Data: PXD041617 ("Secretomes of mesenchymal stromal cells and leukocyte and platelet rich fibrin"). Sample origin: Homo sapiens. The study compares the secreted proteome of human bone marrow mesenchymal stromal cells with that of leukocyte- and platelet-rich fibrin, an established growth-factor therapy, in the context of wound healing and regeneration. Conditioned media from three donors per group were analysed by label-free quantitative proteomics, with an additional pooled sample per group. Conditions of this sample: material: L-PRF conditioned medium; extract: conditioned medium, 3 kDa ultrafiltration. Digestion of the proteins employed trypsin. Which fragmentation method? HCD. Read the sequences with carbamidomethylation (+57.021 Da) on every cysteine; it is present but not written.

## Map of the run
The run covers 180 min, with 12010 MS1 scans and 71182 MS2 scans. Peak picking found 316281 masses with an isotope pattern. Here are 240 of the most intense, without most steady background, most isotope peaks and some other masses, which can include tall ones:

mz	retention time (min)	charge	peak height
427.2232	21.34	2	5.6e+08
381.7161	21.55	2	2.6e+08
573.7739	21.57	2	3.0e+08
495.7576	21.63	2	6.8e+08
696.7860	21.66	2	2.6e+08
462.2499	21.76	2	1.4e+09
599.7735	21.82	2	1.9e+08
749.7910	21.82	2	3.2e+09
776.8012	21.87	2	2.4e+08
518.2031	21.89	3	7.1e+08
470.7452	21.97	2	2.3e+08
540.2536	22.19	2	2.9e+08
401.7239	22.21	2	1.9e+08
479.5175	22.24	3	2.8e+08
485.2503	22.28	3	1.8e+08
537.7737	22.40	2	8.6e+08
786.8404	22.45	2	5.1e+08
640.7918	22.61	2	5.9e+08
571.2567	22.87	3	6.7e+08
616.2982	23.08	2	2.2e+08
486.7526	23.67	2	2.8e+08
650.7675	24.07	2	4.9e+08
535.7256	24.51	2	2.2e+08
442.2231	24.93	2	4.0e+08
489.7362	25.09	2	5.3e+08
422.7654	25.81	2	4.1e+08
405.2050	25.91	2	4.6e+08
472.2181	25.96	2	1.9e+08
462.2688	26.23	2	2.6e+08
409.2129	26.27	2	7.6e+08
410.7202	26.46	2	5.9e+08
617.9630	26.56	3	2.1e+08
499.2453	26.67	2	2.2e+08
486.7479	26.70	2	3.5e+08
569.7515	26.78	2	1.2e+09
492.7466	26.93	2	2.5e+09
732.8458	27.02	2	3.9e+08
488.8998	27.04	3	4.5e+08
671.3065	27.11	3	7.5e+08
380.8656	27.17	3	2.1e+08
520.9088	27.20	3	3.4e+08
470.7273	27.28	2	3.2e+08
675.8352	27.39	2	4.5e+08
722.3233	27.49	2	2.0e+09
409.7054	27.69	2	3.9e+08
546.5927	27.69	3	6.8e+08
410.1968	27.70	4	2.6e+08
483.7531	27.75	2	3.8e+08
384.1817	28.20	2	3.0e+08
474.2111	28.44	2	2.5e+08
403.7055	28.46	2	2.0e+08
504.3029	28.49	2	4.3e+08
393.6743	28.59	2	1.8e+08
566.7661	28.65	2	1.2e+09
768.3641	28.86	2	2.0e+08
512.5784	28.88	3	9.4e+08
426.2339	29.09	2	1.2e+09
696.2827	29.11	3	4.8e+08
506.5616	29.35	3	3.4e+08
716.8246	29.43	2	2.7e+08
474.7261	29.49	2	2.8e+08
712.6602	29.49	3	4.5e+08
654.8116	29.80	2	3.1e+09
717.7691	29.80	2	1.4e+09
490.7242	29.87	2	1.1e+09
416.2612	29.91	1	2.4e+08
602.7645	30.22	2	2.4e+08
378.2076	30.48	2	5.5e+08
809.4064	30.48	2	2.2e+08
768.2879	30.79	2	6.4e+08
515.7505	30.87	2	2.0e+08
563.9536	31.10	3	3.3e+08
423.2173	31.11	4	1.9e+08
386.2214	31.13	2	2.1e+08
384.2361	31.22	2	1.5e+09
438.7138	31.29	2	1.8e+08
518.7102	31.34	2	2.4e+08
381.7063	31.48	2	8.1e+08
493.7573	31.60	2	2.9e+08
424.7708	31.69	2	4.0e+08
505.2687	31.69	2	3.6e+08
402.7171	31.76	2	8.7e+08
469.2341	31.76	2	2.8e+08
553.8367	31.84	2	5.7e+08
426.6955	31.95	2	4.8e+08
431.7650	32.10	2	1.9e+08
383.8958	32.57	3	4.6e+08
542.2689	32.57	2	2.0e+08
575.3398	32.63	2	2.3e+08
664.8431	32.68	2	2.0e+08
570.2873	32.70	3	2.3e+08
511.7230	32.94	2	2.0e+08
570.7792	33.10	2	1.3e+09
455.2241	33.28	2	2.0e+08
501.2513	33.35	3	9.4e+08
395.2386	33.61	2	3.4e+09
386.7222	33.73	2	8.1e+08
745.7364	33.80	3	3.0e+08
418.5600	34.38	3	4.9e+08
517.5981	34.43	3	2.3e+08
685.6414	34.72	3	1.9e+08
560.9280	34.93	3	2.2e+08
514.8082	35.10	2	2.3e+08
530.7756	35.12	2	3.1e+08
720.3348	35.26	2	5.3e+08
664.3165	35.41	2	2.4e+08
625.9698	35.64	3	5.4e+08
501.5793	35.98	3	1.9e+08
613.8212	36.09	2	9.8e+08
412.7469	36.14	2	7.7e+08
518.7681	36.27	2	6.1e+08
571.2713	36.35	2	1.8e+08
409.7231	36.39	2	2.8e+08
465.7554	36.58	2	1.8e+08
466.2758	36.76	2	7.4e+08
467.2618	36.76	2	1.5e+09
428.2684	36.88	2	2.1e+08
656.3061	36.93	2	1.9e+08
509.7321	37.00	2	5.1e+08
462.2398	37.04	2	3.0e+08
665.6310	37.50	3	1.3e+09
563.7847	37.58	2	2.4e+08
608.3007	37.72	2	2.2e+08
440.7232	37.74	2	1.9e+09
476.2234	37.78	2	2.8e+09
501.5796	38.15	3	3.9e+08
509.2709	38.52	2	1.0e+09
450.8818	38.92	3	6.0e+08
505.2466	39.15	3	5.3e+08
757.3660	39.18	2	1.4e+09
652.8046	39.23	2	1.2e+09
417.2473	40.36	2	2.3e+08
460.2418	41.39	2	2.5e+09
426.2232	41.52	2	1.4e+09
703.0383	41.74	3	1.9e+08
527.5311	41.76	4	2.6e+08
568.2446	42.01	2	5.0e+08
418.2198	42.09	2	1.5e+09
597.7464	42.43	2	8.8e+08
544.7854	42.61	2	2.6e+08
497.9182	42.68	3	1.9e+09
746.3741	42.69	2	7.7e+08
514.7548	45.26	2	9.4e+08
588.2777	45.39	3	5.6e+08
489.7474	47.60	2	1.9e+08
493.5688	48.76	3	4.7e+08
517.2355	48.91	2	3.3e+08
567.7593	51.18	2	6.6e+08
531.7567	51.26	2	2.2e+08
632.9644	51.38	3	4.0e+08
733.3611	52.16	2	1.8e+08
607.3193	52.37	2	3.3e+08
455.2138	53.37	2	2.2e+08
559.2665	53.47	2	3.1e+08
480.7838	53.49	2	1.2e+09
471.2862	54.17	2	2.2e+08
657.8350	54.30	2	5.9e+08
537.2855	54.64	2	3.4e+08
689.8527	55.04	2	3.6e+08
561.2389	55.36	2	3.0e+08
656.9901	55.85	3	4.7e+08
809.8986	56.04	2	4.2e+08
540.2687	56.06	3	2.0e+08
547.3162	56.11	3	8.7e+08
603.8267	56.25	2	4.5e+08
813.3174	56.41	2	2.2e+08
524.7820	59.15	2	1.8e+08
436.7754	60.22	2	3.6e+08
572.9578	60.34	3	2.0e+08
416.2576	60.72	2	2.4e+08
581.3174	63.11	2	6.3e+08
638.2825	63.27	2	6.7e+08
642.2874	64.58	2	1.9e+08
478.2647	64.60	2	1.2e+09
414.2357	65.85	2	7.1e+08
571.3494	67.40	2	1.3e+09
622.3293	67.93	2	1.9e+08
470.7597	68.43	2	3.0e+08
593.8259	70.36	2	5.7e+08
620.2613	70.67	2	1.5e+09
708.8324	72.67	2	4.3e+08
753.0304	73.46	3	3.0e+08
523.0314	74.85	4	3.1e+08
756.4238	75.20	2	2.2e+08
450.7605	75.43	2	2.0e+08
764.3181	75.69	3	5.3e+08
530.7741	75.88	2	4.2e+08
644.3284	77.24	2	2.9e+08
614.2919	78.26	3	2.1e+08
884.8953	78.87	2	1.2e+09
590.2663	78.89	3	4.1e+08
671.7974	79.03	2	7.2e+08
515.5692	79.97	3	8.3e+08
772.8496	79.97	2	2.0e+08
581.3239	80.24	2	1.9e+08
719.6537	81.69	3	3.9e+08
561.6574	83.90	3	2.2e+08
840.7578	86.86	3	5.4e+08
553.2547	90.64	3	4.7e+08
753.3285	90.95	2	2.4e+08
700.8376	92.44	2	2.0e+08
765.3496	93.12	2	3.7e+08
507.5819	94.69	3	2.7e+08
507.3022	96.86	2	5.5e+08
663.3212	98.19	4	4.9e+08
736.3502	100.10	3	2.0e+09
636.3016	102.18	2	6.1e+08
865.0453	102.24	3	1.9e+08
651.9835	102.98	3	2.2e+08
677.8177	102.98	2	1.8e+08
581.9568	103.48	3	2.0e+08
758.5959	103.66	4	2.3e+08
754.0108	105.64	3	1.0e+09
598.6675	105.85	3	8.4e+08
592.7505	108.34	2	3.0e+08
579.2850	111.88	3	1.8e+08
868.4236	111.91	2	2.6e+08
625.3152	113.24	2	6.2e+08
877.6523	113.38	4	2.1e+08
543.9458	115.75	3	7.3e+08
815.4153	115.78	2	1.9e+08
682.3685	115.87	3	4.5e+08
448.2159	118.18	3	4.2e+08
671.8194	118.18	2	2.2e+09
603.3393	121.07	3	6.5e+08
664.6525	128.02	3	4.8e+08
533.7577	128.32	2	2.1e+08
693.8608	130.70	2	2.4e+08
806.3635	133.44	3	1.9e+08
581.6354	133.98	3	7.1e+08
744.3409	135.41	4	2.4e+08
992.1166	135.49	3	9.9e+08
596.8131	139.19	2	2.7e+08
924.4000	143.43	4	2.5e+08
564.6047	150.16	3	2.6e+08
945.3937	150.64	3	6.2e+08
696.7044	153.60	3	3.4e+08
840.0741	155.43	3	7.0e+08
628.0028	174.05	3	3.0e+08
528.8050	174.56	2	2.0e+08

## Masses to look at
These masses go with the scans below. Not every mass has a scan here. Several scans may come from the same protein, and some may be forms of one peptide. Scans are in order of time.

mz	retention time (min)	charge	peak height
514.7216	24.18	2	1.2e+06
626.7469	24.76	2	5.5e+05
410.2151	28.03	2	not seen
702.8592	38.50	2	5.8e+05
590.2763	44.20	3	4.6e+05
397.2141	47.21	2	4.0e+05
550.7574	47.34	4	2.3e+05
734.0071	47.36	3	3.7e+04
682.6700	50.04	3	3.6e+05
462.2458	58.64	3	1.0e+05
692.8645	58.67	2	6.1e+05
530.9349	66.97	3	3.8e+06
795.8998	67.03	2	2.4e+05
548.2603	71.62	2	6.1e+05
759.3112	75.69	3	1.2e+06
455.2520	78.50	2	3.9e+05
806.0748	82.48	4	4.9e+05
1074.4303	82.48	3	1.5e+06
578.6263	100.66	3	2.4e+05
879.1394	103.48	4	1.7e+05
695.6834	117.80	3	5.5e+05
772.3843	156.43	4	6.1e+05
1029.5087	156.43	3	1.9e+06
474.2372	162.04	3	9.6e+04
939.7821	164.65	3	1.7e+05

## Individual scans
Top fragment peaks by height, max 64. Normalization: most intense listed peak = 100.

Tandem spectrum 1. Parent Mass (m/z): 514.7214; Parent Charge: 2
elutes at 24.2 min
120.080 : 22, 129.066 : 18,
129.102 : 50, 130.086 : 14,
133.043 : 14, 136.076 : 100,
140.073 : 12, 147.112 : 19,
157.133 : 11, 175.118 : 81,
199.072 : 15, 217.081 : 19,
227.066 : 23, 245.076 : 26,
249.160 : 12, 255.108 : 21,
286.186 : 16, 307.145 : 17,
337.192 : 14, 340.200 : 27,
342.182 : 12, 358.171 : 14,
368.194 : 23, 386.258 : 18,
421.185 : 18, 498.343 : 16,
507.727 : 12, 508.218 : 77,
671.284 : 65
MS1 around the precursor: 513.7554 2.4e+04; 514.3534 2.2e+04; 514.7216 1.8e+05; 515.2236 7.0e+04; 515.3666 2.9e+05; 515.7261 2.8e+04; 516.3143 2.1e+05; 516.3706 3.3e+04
Peak annotations: {"147.112": "y1", "307.145": "y2", "421.185": "y3", "508.218": "y4", "671.284": "y5", "245.076": "b2", "129.102": "y1-H2O", "130.086": "y1-NH3", "227.066": "b2-H2O", "217.081": "a2", "133.043": "imm C(cam)", "136.076": "imm Y"}
Rank 1: EDLYSNCK (prob. 0.99)
Source protein: Cysteine-rich secretory protein 3 (CRISP3, P54108)

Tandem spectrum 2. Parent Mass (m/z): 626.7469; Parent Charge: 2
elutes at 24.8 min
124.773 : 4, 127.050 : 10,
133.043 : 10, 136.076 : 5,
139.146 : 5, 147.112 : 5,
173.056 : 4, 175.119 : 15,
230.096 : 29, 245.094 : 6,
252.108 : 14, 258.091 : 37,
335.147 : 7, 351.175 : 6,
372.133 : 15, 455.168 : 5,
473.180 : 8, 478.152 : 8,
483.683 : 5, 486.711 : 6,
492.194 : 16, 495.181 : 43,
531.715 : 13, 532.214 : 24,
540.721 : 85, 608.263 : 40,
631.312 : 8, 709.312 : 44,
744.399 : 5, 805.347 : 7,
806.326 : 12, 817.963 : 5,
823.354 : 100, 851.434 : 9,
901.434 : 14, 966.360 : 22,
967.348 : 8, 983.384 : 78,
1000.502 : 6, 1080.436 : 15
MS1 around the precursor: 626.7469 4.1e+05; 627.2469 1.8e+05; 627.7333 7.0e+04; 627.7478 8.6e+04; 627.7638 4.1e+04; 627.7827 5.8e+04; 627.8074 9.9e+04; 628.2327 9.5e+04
Peak annotations: {"175.119": "y1", "335.147": "y2", "495.181": "y3", "608.263": "y4", "709.312": "y5", "823.354": "y6", "983.384": "y7", "492.194": "y7++", "1080.436": "y8", "540.721": "y8++", "173.056": "b2", "478.152": "y3-NH3", "805.347": "y6-H2O", "806.326": "y6-NH3", "966.360": "y7-NH3", "483.683": "y7-NH3++", "531.715": "y8-H2O++", "532.214": "y8-NH3++", "230.096": "internal PC-CO", "258.091": "internal PC", "372.133": "internal PCN", "473.180": "internal PCNT", "133.043": "imm C(cam)"}
Rank 1: GDPCNTICCR (prob. 0.99)
Source protein: Phospholipase B-like 1 (PLBD1, Q6P4A8)

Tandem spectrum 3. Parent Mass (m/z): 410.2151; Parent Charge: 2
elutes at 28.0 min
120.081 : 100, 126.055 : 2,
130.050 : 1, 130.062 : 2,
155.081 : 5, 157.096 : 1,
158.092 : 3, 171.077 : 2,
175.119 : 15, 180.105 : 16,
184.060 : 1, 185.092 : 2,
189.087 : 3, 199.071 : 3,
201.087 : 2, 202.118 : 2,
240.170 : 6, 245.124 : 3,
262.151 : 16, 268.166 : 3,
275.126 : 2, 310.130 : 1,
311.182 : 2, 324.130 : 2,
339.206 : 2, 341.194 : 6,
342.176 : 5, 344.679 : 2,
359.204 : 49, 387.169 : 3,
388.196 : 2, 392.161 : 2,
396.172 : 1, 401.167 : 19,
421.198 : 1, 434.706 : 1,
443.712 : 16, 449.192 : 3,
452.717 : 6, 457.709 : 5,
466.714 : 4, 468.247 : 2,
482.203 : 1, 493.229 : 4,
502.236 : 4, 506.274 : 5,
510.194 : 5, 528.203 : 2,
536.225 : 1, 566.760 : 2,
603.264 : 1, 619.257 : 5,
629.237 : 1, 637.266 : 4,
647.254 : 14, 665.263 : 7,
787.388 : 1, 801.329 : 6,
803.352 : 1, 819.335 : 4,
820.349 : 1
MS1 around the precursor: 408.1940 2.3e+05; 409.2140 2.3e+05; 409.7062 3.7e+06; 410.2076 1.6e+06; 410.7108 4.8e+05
Peak annotations: no ion series assigned
Rank 1: no peptide assigned
Part of the spectrum fits: ESSSHHPGIAEFPSR, 4+, precursor 410.20. Ions: y1 175.119, y2 262.151, y3 359.204, y4 506.274, b5 528.203, b6 665.263, b8 819.335

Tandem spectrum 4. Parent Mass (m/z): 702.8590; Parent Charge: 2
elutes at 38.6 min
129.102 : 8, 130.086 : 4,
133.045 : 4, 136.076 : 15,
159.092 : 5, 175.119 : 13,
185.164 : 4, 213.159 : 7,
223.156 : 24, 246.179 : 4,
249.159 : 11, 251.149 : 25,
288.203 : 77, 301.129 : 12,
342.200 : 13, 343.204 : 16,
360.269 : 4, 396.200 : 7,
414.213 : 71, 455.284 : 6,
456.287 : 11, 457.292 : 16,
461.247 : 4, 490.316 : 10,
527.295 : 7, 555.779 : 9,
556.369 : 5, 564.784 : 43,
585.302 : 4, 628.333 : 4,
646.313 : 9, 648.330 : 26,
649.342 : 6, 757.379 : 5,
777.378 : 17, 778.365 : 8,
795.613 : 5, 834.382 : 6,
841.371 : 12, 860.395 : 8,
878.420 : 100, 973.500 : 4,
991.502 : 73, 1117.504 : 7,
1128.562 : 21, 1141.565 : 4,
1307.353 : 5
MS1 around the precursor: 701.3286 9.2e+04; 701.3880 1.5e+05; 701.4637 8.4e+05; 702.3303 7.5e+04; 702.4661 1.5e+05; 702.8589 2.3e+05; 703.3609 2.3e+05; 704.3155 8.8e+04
Peak annotations: {"175.119": "y1", "288.203": "y2", "648.330": "y6", "777.378": "y7", "878.420": "y8", "991.502": "y9", "1128.562": "y10", "564.784": "y10++", "646.313": "y11++", "414.213": "b3", "527.295": "b4", "757.379": "b6", "1117.504": "b10", "973.500": "y9-H2O", "555.779": "y10-H2O++", "396.200": "b3-H2O", "249.159": "a2", "223.156": "internal HL-CO", "251.149": "internal HL", "301.129": "internal YH", "136.076": "imm Y"}
Rank 1: IYHLTEGSTDLR (prob. 0.99)
Source protein: Apolipoprotein M (APOM, O95445)

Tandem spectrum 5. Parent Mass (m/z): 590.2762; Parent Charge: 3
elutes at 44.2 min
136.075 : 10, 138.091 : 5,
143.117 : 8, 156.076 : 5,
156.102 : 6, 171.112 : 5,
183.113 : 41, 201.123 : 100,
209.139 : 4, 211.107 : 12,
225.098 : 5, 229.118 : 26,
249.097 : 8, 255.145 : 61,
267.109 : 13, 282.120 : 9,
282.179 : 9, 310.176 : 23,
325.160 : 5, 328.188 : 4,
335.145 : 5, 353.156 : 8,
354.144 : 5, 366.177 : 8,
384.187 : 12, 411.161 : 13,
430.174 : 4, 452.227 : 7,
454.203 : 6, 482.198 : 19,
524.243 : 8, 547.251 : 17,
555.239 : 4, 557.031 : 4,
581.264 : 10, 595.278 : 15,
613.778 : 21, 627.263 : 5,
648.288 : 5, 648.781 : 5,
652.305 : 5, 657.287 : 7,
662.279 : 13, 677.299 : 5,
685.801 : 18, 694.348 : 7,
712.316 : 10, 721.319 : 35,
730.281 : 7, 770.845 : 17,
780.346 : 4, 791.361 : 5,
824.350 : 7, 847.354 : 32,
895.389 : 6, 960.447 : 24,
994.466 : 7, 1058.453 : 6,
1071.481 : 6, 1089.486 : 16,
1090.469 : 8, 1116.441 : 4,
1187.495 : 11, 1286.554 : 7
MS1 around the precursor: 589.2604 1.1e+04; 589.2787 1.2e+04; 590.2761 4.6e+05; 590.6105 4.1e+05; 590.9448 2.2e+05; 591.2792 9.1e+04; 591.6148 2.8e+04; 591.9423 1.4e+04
Peak annotations: {"255.145": "y2", "384.187": "y3", "547.251": "y4", "662.279": "y5", "847.354": "y7", "960.447": "y8", "1089.486": "y9", "613.778": "y10++", "657.287": "y11++", "685.801": "y12++", "721.319": "y13++", "770.845": "y14++", "229.118": "b2", "328.188": "b3", "366.177": "y3-H2O", "1071.481": "y9-H2O", "648.288": "y11-H2O++", "648.781": "y11-NH3++", "712.316": "y13-H2O++", "211.107": "b2-H2O", "310.176": "b3-H2O", "791.361": "b8-H2O", "201.123": "a2", "143.117": "internal VA-CO", "171.112": "internal VA", "225.098": "internal SH", "249.097": "internal HE-H2O", "267.109": "internal HE", "282.120": "internal GSH", "353.156": "internal AGSH", "411.161": "internal GSHE", "430.174": "internal YEH", "136.075": "imm Y"}
Rank 1: EVVAGSHELGQDYEHV (prob. 0.99)
Source protein: Spectrin beta chain, non-erythrocytic 1 (SPTBN1, Q01082)

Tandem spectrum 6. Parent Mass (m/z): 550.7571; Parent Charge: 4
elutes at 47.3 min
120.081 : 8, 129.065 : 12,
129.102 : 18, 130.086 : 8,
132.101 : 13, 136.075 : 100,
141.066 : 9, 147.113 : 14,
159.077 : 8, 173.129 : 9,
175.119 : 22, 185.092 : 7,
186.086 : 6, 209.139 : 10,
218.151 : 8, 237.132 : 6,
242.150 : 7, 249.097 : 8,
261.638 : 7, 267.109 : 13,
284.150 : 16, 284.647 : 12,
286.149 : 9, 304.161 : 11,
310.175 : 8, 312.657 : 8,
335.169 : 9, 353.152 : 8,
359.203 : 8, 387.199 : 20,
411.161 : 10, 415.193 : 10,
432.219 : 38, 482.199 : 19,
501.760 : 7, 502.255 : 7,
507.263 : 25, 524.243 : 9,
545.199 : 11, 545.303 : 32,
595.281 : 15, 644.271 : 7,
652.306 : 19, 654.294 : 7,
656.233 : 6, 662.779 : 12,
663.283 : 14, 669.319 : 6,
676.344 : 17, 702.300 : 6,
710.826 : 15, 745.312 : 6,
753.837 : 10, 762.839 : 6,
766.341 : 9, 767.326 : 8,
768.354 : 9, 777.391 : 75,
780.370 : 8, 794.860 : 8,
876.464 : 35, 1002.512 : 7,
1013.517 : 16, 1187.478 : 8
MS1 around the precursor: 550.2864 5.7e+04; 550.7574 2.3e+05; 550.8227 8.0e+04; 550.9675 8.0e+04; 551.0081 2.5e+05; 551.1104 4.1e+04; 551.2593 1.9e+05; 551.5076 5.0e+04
Peak annotations: {"175.119": "y1", "304.161": "y2", "432.219": "y3", "545.303": "y4", "676.344": "y5", "777.391": "y6", "876.464": "y7", "1013.517": "y8", "507.263": "y8++", "710.826": "y11++", "129.065": "b2", "353.152": "b4", "482.199": "b5", "595.281": "b6", "652.306": "b7", "780.370": "b8", "662.779": "b12++", "762.839": "b14++", "286.149": "y2-H2O", "415.193": "y3-NH3", "766.341": "y12-NH3++", "794.860": "y13-NH3++", "753.837": "b14-H2O++", "186.086": "internal GQ", "209.139": "internal HV-CO", "237.132": "internal HV", "242.150": "internal LQ", "249.097": "internal HE-H2O", "267.109": "internal HE", "411.161": "internal GSHE", "545.199": "internal DYEH", "136.075": "imm Y", "663.283": "b12++ 13C"}
Rank 1: AGSHELGQDYEHVTMLQER (prob. 0.99)
Source protein: Spectrin beta chain, non-erythrocytic 1 (SPTBN1, Q01082)

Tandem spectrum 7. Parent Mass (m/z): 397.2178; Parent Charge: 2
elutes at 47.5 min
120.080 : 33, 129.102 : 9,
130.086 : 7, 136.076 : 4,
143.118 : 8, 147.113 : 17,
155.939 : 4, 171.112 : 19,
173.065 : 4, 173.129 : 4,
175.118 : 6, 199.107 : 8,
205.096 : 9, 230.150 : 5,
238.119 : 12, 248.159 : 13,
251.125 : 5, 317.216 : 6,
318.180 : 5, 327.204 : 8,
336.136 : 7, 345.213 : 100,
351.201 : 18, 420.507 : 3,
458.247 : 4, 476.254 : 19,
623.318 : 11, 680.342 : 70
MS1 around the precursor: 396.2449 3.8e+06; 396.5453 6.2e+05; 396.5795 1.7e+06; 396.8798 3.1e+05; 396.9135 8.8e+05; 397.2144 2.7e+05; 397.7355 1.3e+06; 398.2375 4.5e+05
Peak annotations: {"147.113": "y1", "248.159": "y2", "345.213": "y3", "476.254": "y4", "623.318": "y5", "680.342": "y6", "171.112": "b2", "318.180": "b3", "129.102": "y1-H2O", "130.086": "y1-NH3", "230.150": "y2-H2O", "327.204": "y3-H2O", "458.247": "y4-H2O", "143.118": "a2", "199.107": "internal PT", "205.096": "internal GF", "336.136": "internal GFM", "120.080": "imm F"}
Rank 1: IGFMPTK (prob. 0.99)
Source protein: Ubiquitin-conjugating enzyme E2 J1 (UBE2J1, Q9Y385)

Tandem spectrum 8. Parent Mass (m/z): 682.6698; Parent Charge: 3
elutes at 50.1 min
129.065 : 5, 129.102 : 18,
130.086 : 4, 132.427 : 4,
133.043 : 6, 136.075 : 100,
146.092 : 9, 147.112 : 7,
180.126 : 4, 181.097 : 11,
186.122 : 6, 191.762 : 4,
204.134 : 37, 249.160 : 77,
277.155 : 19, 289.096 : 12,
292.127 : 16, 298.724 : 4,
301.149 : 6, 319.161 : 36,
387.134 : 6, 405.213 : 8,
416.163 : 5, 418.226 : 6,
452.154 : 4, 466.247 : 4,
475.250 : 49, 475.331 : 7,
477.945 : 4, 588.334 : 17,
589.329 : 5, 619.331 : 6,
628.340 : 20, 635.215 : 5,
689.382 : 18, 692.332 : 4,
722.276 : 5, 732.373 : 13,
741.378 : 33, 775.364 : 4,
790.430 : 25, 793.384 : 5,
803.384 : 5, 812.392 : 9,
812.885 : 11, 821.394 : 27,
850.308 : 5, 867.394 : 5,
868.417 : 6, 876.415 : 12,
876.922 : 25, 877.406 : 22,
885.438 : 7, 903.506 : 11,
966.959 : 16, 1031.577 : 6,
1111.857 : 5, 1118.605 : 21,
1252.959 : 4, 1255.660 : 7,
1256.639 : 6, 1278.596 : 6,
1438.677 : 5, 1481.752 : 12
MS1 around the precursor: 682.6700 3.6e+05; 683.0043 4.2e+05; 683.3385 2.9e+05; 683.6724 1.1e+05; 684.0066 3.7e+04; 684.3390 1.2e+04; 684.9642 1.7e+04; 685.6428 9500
Peak annotations: {"147.112": "y1", "204.134": "y2", "319.161": "y3", "418.226": "y4", "475.250": "y5", "588.334": "y6", "689.382": "y7", "790.430": "y8", "903.506": "y9", "1031.577": "y10", "1118.605": "y11", "1255.660": "y12", "628.340": "y12++", "1481.752": "y14", "741.378": "y14++", "821.394": "y15++", "966.959": "y17++", "277.155": "b2", "405.213": "b3", "129.102": "y1-H2O", "130.086": "y1-NH3", "186.122": "y2-H2O", "301.149": "y3-H2O", "619.331": "y12-H2O++", "732.373": "y14-H2O++", "812.392": "y15-H2O++", "812.885": "y15-NH3++", "876.415": "y16-H2O++", "876.922": "y16-NH3++", "249.160": "a2", "289.096": "internal QC", "292.127": "internal YQ", "387.134": "internal CPE", "692.332": "internal PEHSQL", "133.043": "imm C(cam)", "136.075": "imm Y"}
Rank 1: IYQCPEHSQLTTLGVDGK (prob. 0.99)
Source protein: Apolipoprotein M (APOM, O95445)

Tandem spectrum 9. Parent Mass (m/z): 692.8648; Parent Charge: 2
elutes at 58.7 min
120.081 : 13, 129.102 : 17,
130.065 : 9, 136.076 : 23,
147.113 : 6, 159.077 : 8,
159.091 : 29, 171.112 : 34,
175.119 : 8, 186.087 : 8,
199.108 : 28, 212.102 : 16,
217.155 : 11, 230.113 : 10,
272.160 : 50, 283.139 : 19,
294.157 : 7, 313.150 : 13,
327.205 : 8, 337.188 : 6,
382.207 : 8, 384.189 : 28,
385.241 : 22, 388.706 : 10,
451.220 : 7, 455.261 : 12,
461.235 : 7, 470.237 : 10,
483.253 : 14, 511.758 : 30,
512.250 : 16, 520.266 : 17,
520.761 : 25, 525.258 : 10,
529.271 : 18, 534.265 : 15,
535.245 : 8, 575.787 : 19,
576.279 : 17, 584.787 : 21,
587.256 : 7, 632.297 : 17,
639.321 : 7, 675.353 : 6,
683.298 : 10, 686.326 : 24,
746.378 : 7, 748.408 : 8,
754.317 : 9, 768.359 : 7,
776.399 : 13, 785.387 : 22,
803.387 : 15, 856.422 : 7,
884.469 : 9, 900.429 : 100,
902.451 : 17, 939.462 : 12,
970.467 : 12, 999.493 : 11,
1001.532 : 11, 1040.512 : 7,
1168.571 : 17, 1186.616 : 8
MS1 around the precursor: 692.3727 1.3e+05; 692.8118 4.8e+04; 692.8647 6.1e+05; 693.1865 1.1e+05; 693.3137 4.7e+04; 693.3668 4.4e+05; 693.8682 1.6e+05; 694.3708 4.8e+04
Peak annotations: {"217.155": "y2", "746.378": "y6", "1001.532": "y9", "1186.616": "y11", "199.108": "b2", "313.150": "b3", "384.189": "b4", "483.253": "b5", "776.399": "b8", "388.706": "b8++", "939.462": "b9", "470.237": "b9++", "1040.512": "b10", "520.761": "b10++", "1168.571": "b11", "584.787": "b11++", "785.387": "y7-H2O", "884.469": "y8-H2O", "461.235": "b9-H2O++", "511.758": "b10-H2O++", "512.250": "b10-NH3++", "575.787": "b11-H2O++", "576.279": "b11-NH3++", "171.112": "a2", "455.261": "a5", "748.408": "a8", "186.087": "internal NA", "212.102": "internal PN", "230.113": "internal TQ", "283.139": "internal PNA", "294.157": "internal VGH", "382.207": "internal PNAV", "136.076": "imm Y"}
Rank 1: TPNAVVGHYTQVV (prob. 0.99)
Source protein: Cysteine-rich secretory protein 3 (CRISP3, P54108)

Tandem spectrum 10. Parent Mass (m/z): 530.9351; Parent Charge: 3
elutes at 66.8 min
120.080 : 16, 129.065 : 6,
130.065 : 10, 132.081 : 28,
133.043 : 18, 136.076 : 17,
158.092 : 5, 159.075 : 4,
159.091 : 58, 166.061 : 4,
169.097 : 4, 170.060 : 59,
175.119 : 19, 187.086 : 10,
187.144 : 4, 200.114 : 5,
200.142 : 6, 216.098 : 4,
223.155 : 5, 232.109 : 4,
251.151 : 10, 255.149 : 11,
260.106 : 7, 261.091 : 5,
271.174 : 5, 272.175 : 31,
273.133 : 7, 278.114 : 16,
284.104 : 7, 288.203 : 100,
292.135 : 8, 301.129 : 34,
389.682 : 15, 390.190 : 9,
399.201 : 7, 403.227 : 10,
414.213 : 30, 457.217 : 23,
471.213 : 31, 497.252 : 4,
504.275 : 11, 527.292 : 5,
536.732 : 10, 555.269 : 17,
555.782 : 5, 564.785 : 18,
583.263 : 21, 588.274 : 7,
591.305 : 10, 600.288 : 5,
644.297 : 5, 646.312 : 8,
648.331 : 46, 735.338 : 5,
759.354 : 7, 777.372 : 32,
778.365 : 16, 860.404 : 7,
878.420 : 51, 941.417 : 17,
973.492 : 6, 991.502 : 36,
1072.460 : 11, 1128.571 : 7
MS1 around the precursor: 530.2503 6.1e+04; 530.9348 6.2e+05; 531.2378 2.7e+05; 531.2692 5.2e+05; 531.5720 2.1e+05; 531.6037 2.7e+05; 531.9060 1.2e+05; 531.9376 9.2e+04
Compared with scan 4, the neutral mass is about 186.08 Da heavier. Shared peaks include that scan's y2, y6, y7, y8, y9, y10, y10++ and y11++. Moved by the same mass: that scan's b3 to 600.288 (b4 here).
Peak annotations: {"175.119": "y1", "288.203": "y2", "403.227": "y3", "504.275": "y4", "591.305": "y5", "648.331": "y6", "777.372": "y7", "878.420": "y8", "991.502": "y9", "1128.571": "y10", "564.785": "y10++", "646.312": "y11++", "600.288": "b4", "158.092": "y1-NH3", "271.174": "y2-NH3", "759.354": "y7-H2O", "860.404": "y8-H2O", "973.492": "y9-H2O", "555.782": "y10-H2O++", "272.175": "a2", "223.155": "internal HL-CO", "251.151": "internal HL", "273.133": "internal YH-CO", "301.129": "internal YH", "414.213": "internal IYH", "527.292": "internal IYHL", "136.076": "imm Y", "159.091": "imm W"}
Rank 1: WIYHLTEGSTDLR (prob. 0.99)
Source protein: Apolipoprotein M (APOM, O95445)

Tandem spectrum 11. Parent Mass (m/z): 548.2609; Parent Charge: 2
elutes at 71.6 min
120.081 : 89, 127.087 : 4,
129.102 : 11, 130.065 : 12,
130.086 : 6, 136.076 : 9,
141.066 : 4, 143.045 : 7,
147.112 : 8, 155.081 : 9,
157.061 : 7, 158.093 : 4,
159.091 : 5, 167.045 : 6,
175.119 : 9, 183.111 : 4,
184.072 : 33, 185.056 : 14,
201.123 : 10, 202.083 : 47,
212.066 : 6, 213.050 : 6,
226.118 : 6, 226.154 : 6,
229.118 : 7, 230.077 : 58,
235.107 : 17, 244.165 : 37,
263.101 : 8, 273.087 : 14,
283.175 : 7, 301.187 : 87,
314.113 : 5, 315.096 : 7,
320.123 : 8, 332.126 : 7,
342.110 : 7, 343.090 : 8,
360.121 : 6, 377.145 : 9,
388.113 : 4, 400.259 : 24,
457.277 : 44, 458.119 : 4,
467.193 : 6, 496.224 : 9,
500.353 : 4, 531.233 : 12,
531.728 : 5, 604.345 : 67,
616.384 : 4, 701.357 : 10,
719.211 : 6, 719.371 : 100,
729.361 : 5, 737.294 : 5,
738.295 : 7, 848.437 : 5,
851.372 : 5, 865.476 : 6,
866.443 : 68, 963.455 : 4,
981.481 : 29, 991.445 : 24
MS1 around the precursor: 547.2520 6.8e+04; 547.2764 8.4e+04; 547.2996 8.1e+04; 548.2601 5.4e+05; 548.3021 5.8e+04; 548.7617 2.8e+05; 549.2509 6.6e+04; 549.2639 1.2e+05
Peak annotations: {"147.112": "y1", "244.165": "y2", "301.187": "y3", "400.259": "y4", "457.277": "y5", "604.345": "y6", "719.371": "y7", "866.443": "y8", "230.077": "b2", "377.145": "b3", "129.102": "y1-H2O", "130.086": "y1-NH3", "226.154": "y2-H2O", "283.175": "y3-H2O", "701.357": "y7-H2O", "848.437": "y8-H2O", "963.455": "y9-H2O", "212.066": "b2-H2O", "213.050": "b2-NH3", "360.121": "b3-NH3", "202.083": "a2", "127.087": "internal GP-CO", "155.081": "internal GP", "235.107": "internal DF-CO", "263.101": "internal DF", "320.123": "internal DFG", "467.193": "internal FDFG", "120.081": "imm F"}
Rank 1: NDFDFGVGPK (prob. 0.99)
Source protein: Cysteine-rich secretory protein 3 (CRISP3, P54108)

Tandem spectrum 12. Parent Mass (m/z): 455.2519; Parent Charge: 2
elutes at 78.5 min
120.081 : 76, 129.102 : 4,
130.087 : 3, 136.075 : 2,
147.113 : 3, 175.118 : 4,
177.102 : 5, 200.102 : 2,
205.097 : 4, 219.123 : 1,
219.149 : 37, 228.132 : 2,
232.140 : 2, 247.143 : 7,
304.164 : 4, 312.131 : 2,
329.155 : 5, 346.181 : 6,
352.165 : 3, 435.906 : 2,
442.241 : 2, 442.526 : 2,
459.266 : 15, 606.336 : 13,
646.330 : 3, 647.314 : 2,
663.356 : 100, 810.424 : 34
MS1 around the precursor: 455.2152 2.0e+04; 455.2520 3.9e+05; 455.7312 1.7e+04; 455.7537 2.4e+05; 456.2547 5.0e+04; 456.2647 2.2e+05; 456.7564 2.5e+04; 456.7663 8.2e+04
Peak annotations: {"147.113": "y1", "606.336": "y5", "663.356": "y6", "810.424": "y7", "247.143": "b2", "304.164": "b3", "129.102": "y1-H2O", "130.087": "y1-NH3", "646.330": "y6-NH3", "219.149": "a2", "177.102": "internal FG-CO", "205.097": "internal FG", "120.081": "imm F"}
Rank 1: VFGRM(+15.99)VGK (prob. 0.65)
Source protein: NLR family member X1 (NLRX1, Q86UT6), if the peptide is right

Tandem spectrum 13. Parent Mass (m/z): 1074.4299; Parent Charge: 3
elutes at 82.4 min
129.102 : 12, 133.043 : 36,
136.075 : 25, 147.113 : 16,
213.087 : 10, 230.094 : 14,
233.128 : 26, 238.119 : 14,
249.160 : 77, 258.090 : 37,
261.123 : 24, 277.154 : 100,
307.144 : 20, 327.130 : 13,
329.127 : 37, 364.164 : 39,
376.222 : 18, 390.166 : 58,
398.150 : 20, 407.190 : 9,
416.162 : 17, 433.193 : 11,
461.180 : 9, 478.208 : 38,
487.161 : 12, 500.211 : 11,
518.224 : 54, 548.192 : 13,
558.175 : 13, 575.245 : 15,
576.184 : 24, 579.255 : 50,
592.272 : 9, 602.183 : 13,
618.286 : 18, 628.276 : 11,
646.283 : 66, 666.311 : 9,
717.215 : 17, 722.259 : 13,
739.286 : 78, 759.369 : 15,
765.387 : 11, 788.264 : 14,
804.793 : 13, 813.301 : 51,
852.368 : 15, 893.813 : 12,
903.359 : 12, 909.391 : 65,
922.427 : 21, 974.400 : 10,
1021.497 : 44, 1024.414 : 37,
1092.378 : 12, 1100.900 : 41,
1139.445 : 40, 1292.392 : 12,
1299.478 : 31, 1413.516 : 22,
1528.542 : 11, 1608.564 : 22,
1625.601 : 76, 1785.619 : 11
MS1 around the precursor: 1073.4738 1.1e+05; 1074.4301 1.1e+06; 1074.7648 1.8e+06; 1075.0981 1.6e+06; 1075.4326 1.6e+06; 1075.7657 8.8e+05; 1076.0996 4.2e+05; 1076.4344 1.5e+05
Peak annotations: {"147.113": "y1", "307.144": "y2", "364.164": "y3", "478.208": "y4", "579.255": "y5", "739.286": "y6", "852.368": "y7", "909.391": "y8", "1024.414": "y9", "1139.445": "y10", "1299.478": "y11", "1413.516": "y12", "1528.542": "y13", "1625.601": "y14", "813.301": "y14++", "1785.619": "y15", "1100.900": "y19++", "277.154": "b2", "376.222": "b3", "765.387": "b6", "1021.497": "b9", "129.102": "y1-H2O", "461.180": "y4-NH3", "722.259": "y6-NH3", "1608.564": "y14-NH3", "804.793": "y14-NH3++", "1092.378": "y19-NH3++", "249.160": "a2", "213.087": "internal PD", "230.094": "internal PC-CO", "233.128": "internal PY-CO", "258.090": "internal PC", "261.123": "internal PY", "327.130": "internal PDN", "329.127": "internal APC", "390.166": "internal PYE", "416.162": "internal PCAS", "487.161": "internal CPDN", "518.224": "internal PYEQ", "575.245": "internal PYEQG", "602.183": "internal PDNCD", "646.283": "internal PYEQGA", "717.215": "internal PDNCDD", "133.043": "imm C(cam)", "136.075": "imm Y"}
Rank 1: LYVPYEQGAPCASCPDNCDDGLCTNGCK (prob. 0.99)
Source protein: Cysteine-rich secretory protein 3 (CRISP3, P54108)

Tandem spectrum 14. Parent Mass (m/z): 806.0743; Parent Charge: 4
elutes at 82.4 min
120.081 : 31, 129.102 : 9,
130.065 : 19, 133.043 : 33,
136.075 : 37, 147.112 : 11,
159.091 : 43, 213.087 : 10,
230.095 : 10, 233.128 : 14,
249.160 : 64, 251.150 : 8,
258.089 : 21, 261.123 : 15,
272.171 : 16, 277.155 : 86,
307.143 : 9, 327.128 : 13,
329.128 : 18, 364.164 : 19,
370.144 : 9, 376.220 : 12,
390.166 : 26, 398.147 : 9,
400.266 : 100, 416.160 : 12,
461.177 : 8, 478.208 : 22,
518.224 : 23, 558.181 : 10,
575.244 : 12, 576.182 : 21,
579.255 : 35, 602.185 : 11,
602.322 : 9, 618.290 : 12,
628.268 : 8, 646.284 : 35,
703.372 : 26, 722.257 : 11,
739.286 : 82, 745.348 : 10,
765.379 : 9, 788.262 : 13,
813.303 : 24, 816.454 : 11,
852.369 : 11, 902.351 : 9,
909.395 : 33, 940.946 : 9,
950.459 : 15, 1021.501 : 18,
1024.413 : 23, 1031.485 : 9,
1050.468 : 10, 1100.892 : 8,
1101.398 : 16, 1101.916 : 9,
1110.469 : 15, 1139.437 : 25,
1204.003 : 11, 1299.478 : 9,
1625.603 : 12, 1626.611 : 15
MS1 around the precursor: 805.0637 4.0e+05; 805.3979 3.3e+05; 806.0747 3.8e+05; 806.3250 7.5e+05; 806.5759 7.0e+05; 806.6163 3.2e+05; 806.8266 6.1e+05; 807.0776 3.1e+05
Same neutral mass as scan 13, in a different charge state and at about the same time. Shared peaks include that scan's y7, y8, y9, y10, y11, y14, y14++ and y19++.
Peak annotations: {"147.112": "y1", "307.143": "y2", "364.164": "y3", "478.208": "y4", "579.255": "y5", "739.286": "y6", "370.144": "y6++", "852.369": "y7", "909.395": "y8", "1024.413": "y9", "1139.437": "y10", "1299.478": "y11", "1625.603": "y14", "813.303": "y14++", "1100.892": "y19++", "277.155": "b2", "376.220": "b3", "765.379": "b6", "950.459": "b8", "1021.501": "b9", "129.102": "y1-H2O", "461.177": "y4-NH3", "722.257": "y6-NH3", "249.160": "a2", "213.087": "internal PD", "230.095": "internal PC-CO", "233.128": "internal PY-CO", "258.089": "internal PC", "261.123": "internal PY", "327.128": "internal PDN", "329.128": "internal APC", "390.166": "internal PYE", "416.160": "internal PCAS", "518.224": "internal PYEQ", "575.244": "internal PYEQG", "602.185": "internal PDNCD", "646.284": "internal PYEQGA", "133.043": "imm C(cam)", "136.075": "imm Y", "1101.398": "y19++ 13C", "1626.611": "y14 13C"}
Rank 1: LYVPYEQGAPCASCPDNCDDGLCTNGCK (prob. 0.99)
Source protein: Cysteine-rich secretory protein 3 (CRISP3, P54108)

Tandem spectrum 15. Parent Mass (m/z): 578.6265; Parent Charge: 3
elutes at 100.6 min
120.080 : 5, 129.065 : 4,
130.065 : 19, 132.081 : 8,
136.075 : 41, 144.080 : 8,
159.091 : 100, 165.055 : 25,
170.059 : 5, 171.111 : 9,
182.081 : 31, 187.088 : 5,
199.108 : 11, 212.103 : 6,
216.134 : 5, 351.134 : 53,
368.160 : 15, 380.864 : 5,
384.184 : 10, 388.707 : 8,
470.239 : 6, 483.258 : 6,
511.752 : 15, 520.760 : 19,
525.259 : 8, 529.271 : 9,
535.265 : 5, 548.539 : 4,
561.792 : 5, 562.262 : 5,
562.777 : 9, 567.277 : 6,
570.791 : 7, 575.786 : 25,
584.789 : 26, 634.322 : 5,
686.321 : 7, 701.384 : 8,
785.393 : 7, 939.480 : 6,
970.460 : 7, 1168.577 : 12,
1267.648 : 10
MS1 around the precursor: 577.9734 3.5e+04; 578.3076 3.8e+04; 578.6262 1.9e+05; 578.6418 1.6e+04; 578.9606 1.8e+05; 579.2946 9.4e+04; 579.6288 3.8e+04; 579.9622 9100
Against scan 9, this peptide measures about 349.14 Da heavier. Shared peaks include that scan's b4, b5, b8++, b9, b9++, b10++, b11 and b11++.
Peak annotations: {"182.081": "y1", "368.160": "y2", "199.108": "b2", "384.184": "b4", "483.258": "b5", "388.707": "b8++", "939.480": "b9", "470.239": "b9++", "520.760": "b10++", "1168.577": "b11", "584.789": "b11++", "1267.648": "b12", "634.322": "b12++", "511.752": "b10-H2O++", "575.786": "b11-H2O++", "171.111": "a2", "212.103": "internal PN", "136.075": "imm Y", "159.091": "imm W"}
Rank 1: TPNAVVGHYTQVVWY (prob. 0.99)
Source protein: Cysteine-rich secretory protein 3 (CRISP3, P54108)

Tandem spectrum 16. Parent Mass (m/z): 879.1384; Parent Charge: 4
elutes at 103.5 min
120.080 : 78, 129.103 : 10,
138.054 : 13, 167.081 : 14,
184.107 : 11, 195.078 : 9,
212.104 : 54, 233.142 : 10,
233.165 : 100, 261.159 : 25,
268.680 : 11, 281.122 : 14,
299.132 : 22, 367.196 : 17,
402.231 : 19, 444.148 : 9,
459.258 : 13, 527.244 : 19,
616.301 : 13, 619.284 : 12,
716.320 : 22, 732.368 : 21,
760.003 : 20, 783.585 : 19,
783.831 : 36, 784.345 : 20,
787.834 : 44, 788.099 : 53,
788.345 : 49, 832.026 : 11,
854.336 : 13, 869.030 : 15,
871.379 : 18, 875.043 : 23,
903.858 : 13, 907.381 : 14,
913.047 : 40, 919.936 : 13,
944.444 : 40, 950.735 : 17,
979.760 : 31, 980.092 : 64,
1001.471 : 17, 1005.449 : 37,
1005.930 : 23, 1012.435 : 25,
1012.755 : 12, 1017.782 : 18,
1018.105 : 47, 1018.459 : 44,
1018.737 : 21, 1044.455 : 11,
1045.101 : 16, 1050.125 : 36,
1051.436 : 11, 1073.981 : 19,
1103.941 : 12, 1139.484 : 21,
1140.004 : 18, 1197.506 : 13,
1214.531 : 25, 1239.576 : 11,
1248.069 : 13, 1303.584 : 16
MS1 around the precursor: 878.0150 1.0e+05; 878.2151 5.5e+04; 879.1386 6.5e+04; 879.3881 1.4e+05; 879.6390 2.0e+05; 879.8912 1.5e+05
Peak annotations: no ion series assigned
Rank 1: no reliable match

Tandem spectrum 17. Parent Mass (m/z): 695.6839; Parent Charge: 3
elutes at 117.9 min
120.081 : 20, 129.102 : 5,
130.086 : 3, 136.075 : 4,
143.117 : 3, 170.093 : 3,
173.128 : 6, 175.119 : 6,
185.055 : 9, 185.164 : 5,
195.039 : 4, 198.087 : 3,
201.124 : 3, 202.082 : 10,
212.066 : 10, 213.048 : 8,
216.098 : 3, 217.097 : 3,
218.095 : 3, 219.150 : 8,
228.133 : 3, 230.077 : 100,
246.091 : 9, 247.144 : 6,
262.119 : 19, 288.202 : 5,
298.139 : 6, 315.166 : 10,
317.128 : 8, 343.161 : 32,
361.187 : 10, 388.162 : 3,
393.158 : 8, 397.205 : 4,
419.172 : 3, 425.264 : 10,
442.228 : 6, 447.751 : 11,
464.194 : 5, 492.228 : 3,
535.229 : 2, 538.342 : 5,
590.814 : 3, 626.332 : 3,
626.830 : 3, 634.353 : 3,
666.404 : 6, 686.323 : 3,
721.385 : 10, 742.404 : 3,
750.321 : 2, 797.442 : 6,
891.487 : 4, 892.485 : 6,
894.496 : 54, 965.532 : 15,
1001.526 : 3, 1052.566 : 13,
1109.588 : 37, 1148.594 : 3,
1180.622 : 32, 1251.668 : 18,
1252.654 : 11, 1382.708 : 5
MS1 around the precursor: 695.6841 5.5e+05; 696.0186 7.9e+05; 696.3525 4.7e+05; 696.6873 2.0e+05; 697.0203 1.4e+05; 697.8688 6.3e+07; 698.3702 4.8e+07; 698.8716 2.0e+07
Peak annotations: {"175.119": "y1", "288.202": "y2", "425.264": "y3", "538.342": "y4", "666.404": "y5", "797.442": "y6", "894.496": "y7", "447.751": "y7++", "965.532": "y8", "1052.566": "y9", "1109.588": "y10", "1180.622": "y11", "590.814": "y11++", "1251.668": "y12", "626.332": "y12++", "1382.708": "y13", "230.077": "b2", "343.161": "b3", "442.228": "b4", "212.066": "b2-H2O", "213.048": "b2-NH3", "202.082": "a2", "315.166": "a3", "198.087": "internal AGS-H2O", "216.098": "internal AGS", "218.095": "internal NM-CO", "219.150": "internal VF-CO", "228.133": "internal NI", "246.091": "internal NM", "247.144": "internal VF", "262.119": "internal FN", "317.128": "internal NMA", "361.187": "internal VFN", "388.162": "internal NMAA", "393.158": "internal FNM", "464.194": "internal FNMA", "492.228": "internal VFNM", "120.081": "imm F", "626.830": "y12++ 13C"}
Rank 1: DNIVFNMAAGSAPMQLHLR (prob. 0.99)
Source protein: Apolipoprotein M (APOM, O95445)

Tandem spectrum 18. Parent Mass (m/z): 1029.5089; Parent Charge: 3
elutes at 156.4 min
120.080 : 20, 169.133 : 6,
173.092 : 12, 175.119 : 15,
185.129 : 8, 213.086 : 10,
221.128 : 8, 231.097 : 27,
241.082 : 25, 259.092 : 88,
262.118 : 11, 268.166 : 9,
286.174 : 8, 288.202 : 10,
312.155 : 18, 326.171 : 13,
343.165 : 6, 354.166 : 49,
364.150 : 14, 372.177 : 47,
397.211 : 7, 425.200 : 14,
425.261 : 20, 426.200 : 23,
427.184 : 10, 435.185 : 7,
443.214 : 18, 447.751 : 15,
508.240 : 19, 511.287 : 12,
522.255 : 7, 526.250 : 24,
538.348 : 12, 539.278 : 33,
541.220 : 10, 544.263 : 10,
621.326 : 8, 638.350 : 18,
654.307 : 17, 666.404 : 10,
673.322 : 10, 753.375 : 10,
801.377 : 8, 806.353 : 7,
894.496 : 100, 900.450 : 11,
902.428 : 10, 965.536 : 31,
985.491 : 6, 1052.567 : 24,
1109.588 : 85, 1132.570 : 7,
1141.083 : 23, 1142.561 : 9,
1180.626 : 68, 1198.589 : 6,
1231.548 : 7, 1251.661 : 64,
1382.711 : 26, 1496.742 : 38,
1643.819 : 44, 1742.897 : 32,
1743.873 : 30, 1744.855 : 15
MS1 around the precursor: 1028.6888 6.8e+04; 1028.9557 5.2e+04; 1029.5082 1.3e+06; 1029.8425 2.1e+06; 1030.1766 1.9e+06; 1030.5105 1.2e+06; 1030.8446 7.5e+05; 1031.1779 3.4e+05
Compared with scan 17, this peptide measures about 1001.47 Da heavier. The peaks in common include scan 17's y7, y7++, y8, y9, y10, y11, y12 and y13. Shifted by that mass: scan 17's b2 to 1231.548 (b11 here).
Peak annotations: {"175.119": "y1", "288.202": "y2", "425.261": "y3", "538.348": "y4", "666.404": "y5", "894.496": "y7", "447.751": "y7++", "965.536": "y8", "1052.567": "y9", "1109.588": "y10", "1180.626": "y11", "1251.661": "y12", "1382.711": "y13", "1496.742": "y14", "1643.819": "y15", "1742.897": "y16", "1141.083": "y21++", "1198.589": "y22++", "259.092": "b2", "372.177": "b3", "443.214": "b4", "544.263": "b5", "806.353": "b7", "1231.548": "b11", "1132.570": "y21-NH3++", "241.082": "b2-H2O", "354.166": "b3-H2O", "425.200": "b4-H2O", "526.250": "b5-H2O", "673.322": "b6-H2O", "231.097": "a2", "173.092": "internal AT", "185.129": "internal LA", "213.086": "internal DP", "262.118": "internal FN", "268.166": "internal LAT-H2O", "286.174": "internal LAT", "312.155": "internal DPV", "364.150": "internal TFD", "426.200": "internal PVDN", "427.184": "internal DPVD", "435.185": "internal ATFD", "539.278": "internal PVDNI", "638.350": "internal PVDNIV", "120.080": "imm F"}
Rank 1: EELATFDPVDNIVFNMAAGSAPMQLHLR (prob. 0.99)
Source protein: Apolipoprotein M (APOM, O95445)

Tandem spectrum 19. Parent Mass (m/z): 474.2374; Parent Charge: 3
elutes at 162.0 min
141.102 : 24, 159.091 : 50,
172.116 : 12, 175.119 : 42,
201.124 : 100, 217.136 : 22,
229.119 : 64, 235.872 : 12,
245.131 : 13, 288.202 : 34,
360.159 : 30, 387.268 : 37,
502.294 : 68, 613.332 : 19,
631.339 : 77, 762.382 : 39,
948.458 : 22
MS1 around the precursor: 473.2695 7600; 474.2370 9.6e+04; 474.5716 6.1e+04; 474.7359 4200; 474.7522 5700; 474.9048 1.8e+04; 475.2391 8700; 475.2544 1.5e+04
Peak annotations: {"175.119": "y1", "288.202": "y2", "387.268": "y3", "502.294": "y4", "631.339": "y5", "762.382": "y6", "948.458": "y7", "229.119": "b2", "360.159": "b3", "613.332": "y5-H2O", "201.124": "a2", "217.136": "internal LM-CO", "245.131": "internal LM", "159.091": "imm W"}
Rank 1: DLMLWMEDVIR (prob. 0.99)
Source protein: Spectrin beta chain, non-erythrocytic 1 (SPTBN1, Q01082)

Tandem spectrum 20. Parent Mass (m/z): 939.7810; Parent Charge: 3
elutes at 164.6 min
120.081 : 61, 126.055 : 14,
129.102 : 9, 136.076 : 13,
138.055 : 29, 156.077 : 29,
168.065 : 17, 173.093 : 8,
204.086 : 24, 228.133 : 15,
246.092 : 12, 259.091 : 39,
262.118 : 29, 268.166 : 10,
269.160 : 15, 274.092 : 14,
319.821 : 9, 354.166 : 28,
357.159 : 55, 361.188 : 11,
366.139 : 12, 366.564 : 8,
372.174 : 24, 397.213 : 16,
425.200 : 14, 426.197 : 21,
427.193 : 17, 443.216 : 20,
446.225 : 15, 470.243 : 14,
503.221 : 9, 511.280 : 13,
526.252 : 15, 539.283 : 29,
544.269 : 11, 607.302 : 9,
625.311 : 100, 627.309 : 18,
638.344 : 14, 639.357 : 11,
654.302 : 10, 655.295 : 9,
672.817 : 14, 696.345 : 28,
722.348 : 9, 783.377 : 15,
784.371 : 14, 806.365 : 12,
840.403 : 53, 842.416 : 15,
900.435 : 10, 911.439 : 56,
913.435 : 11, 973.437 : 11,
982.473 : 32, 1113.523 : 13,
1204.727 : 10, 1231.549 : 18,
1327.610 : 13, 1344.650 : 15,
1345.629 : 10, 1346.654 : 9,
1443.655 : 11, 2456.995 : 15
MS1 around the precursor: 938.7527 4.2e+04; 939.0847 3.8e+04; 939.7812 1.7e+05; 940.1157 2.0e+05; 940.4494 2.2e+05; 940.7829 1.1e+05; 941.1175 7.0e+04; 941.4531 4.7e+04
Compared with scan 18, this peptide measures about 269.18 Da lighter. The peaks in common include that scan's b2, b3, b4, b5, b7 and b11. Moved by the same mass: scan 18's y3 to 156.077 (y1 here), y4 to 269.160 (y2 here), y5 to 397.213 (y3 here), y7 to 625.311 (y5 here), y8 to 696.345 (y6 here).
Peak annotations: {"156.077": "y1", "269.160": "y2", "397.213": "y3", "625.311": "y5", "696.345": "y6", "783.377": "y7", "840.403": "y8", "911.439": "y9", "982.473": "y10", "1113.523": "y11", "259.091": "b2", "372.174": "b3", "443.216": "b4", "544.269": "b5", "806.365": "b7", "1231.549": "b11", "1344.650": "b12", "842.416": "y16-NH3++", "354.166": "b3-H2O", "425.200": "b4-H2O", "526.252": "b5-H2O", "1327.610": "b12-NH3", "173.093": "internal AT", "228.133": "internal NI", "246.092": "internal NM", "262.118": "internal FN", "357.159": "internal PMQ", "361.188": "internal VFN", "426.197": "internal PVDN", "470.243": "internal PMQL", "539.283": "internal PVDNI", "120.081": "imm F"}
Rank 1: EELATFDPVDNIVFNMAAGSAPMQLH (prob. 0.99)
Source protein: Apolipoprotein M (APOM, O95445)

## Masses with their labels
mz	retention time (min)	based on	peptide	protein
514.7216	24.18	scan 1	EDLYSNCK	CRISP3
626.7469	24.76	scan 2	GDPCNTICCR	PLBD1
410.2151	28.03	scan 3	no label	-
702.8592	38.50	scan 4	IYHLTEGSTDLR	APOM
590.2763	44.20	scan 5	EVVAGSHELGQDYEHV	SPTBN1
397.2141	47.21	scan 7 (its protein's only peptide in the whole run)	IGFMPTK	UBE2J1 (rests on one peptide)
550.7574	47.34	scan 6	AGSHELGQDYEHVTMLQER	SPTBN1
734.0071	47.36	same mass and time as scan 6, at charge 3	AGSHELGQDYEHVTMLQER	SPTBN1
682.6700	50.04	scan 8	IYQCPEHSQLTTLGVDGK	APOM
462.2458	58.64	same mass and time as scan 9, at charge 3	TPNAVVGHYTQVV	CRISP3
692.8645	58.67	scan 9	TPNAVVGHYTQVV	CRISP3
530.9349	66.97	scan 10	WIYHLTEGSTDLR	APOM
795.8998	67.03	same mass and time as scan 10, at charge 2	WIYHLTEGSTDLR	APOM
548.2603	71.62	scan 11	NDFDFGVGPK	CRISP3
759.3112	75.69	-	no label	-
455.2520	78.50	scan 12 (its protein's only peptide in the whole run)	VFGRM(+15.99)VGK (uncertain)	NLRX1, if the peptide is right (rests on one peptide)
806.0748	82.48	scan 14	LYVPYEQGAPCASCPDNCDDGLCTNGCK	CRISP3
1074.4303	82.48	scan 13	LYVPYEQGAPCASCPDNCDDGLCTNGCK	CRISP3
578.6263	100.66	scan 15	TPNAVVGHYTQVVWY	CRISP3
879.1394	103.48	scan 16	no label	-
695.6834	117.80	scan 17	DNIVFNMAAGSAPMQLHLR	APOM
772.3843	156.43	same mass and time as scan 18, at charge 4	EELATFDPVDNIVFNMAAGSAPMQLHLR	APOM
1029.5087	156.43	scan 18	EELATFDPVDNIVFNMAAGSAPMQLHLR	APOM
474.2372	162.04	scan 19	DLMLWMEDVIR	SPTBN1
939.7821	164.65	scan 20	EELATFDPVDNIVFNMAAGSAPMQLH	APOM

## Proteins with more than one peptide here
- Scans 1, 9, 11, 13, 14 and 15: 5 peptides of Cysteine-rich secretory protein 3 (CRISP3, P54108). These scans cover residues 121-145, 181-208 and 210-217 of its 245 residues.
- Scans 4, 8, 10, 17, 18 and 20: 6 peptides of Apolipoprotein M (APOM, O95445). These scans cover residues 20-37, 58-85 and 100-112 of its 188 residues.
- Scans 5, 6 and 19: 3 peptides of Spectrin beta chain, non-erythrocytic 1 (SPTBN1, Q01082). These scans cover residues 1718-1739 and 1922-1932 of its 2364 residues.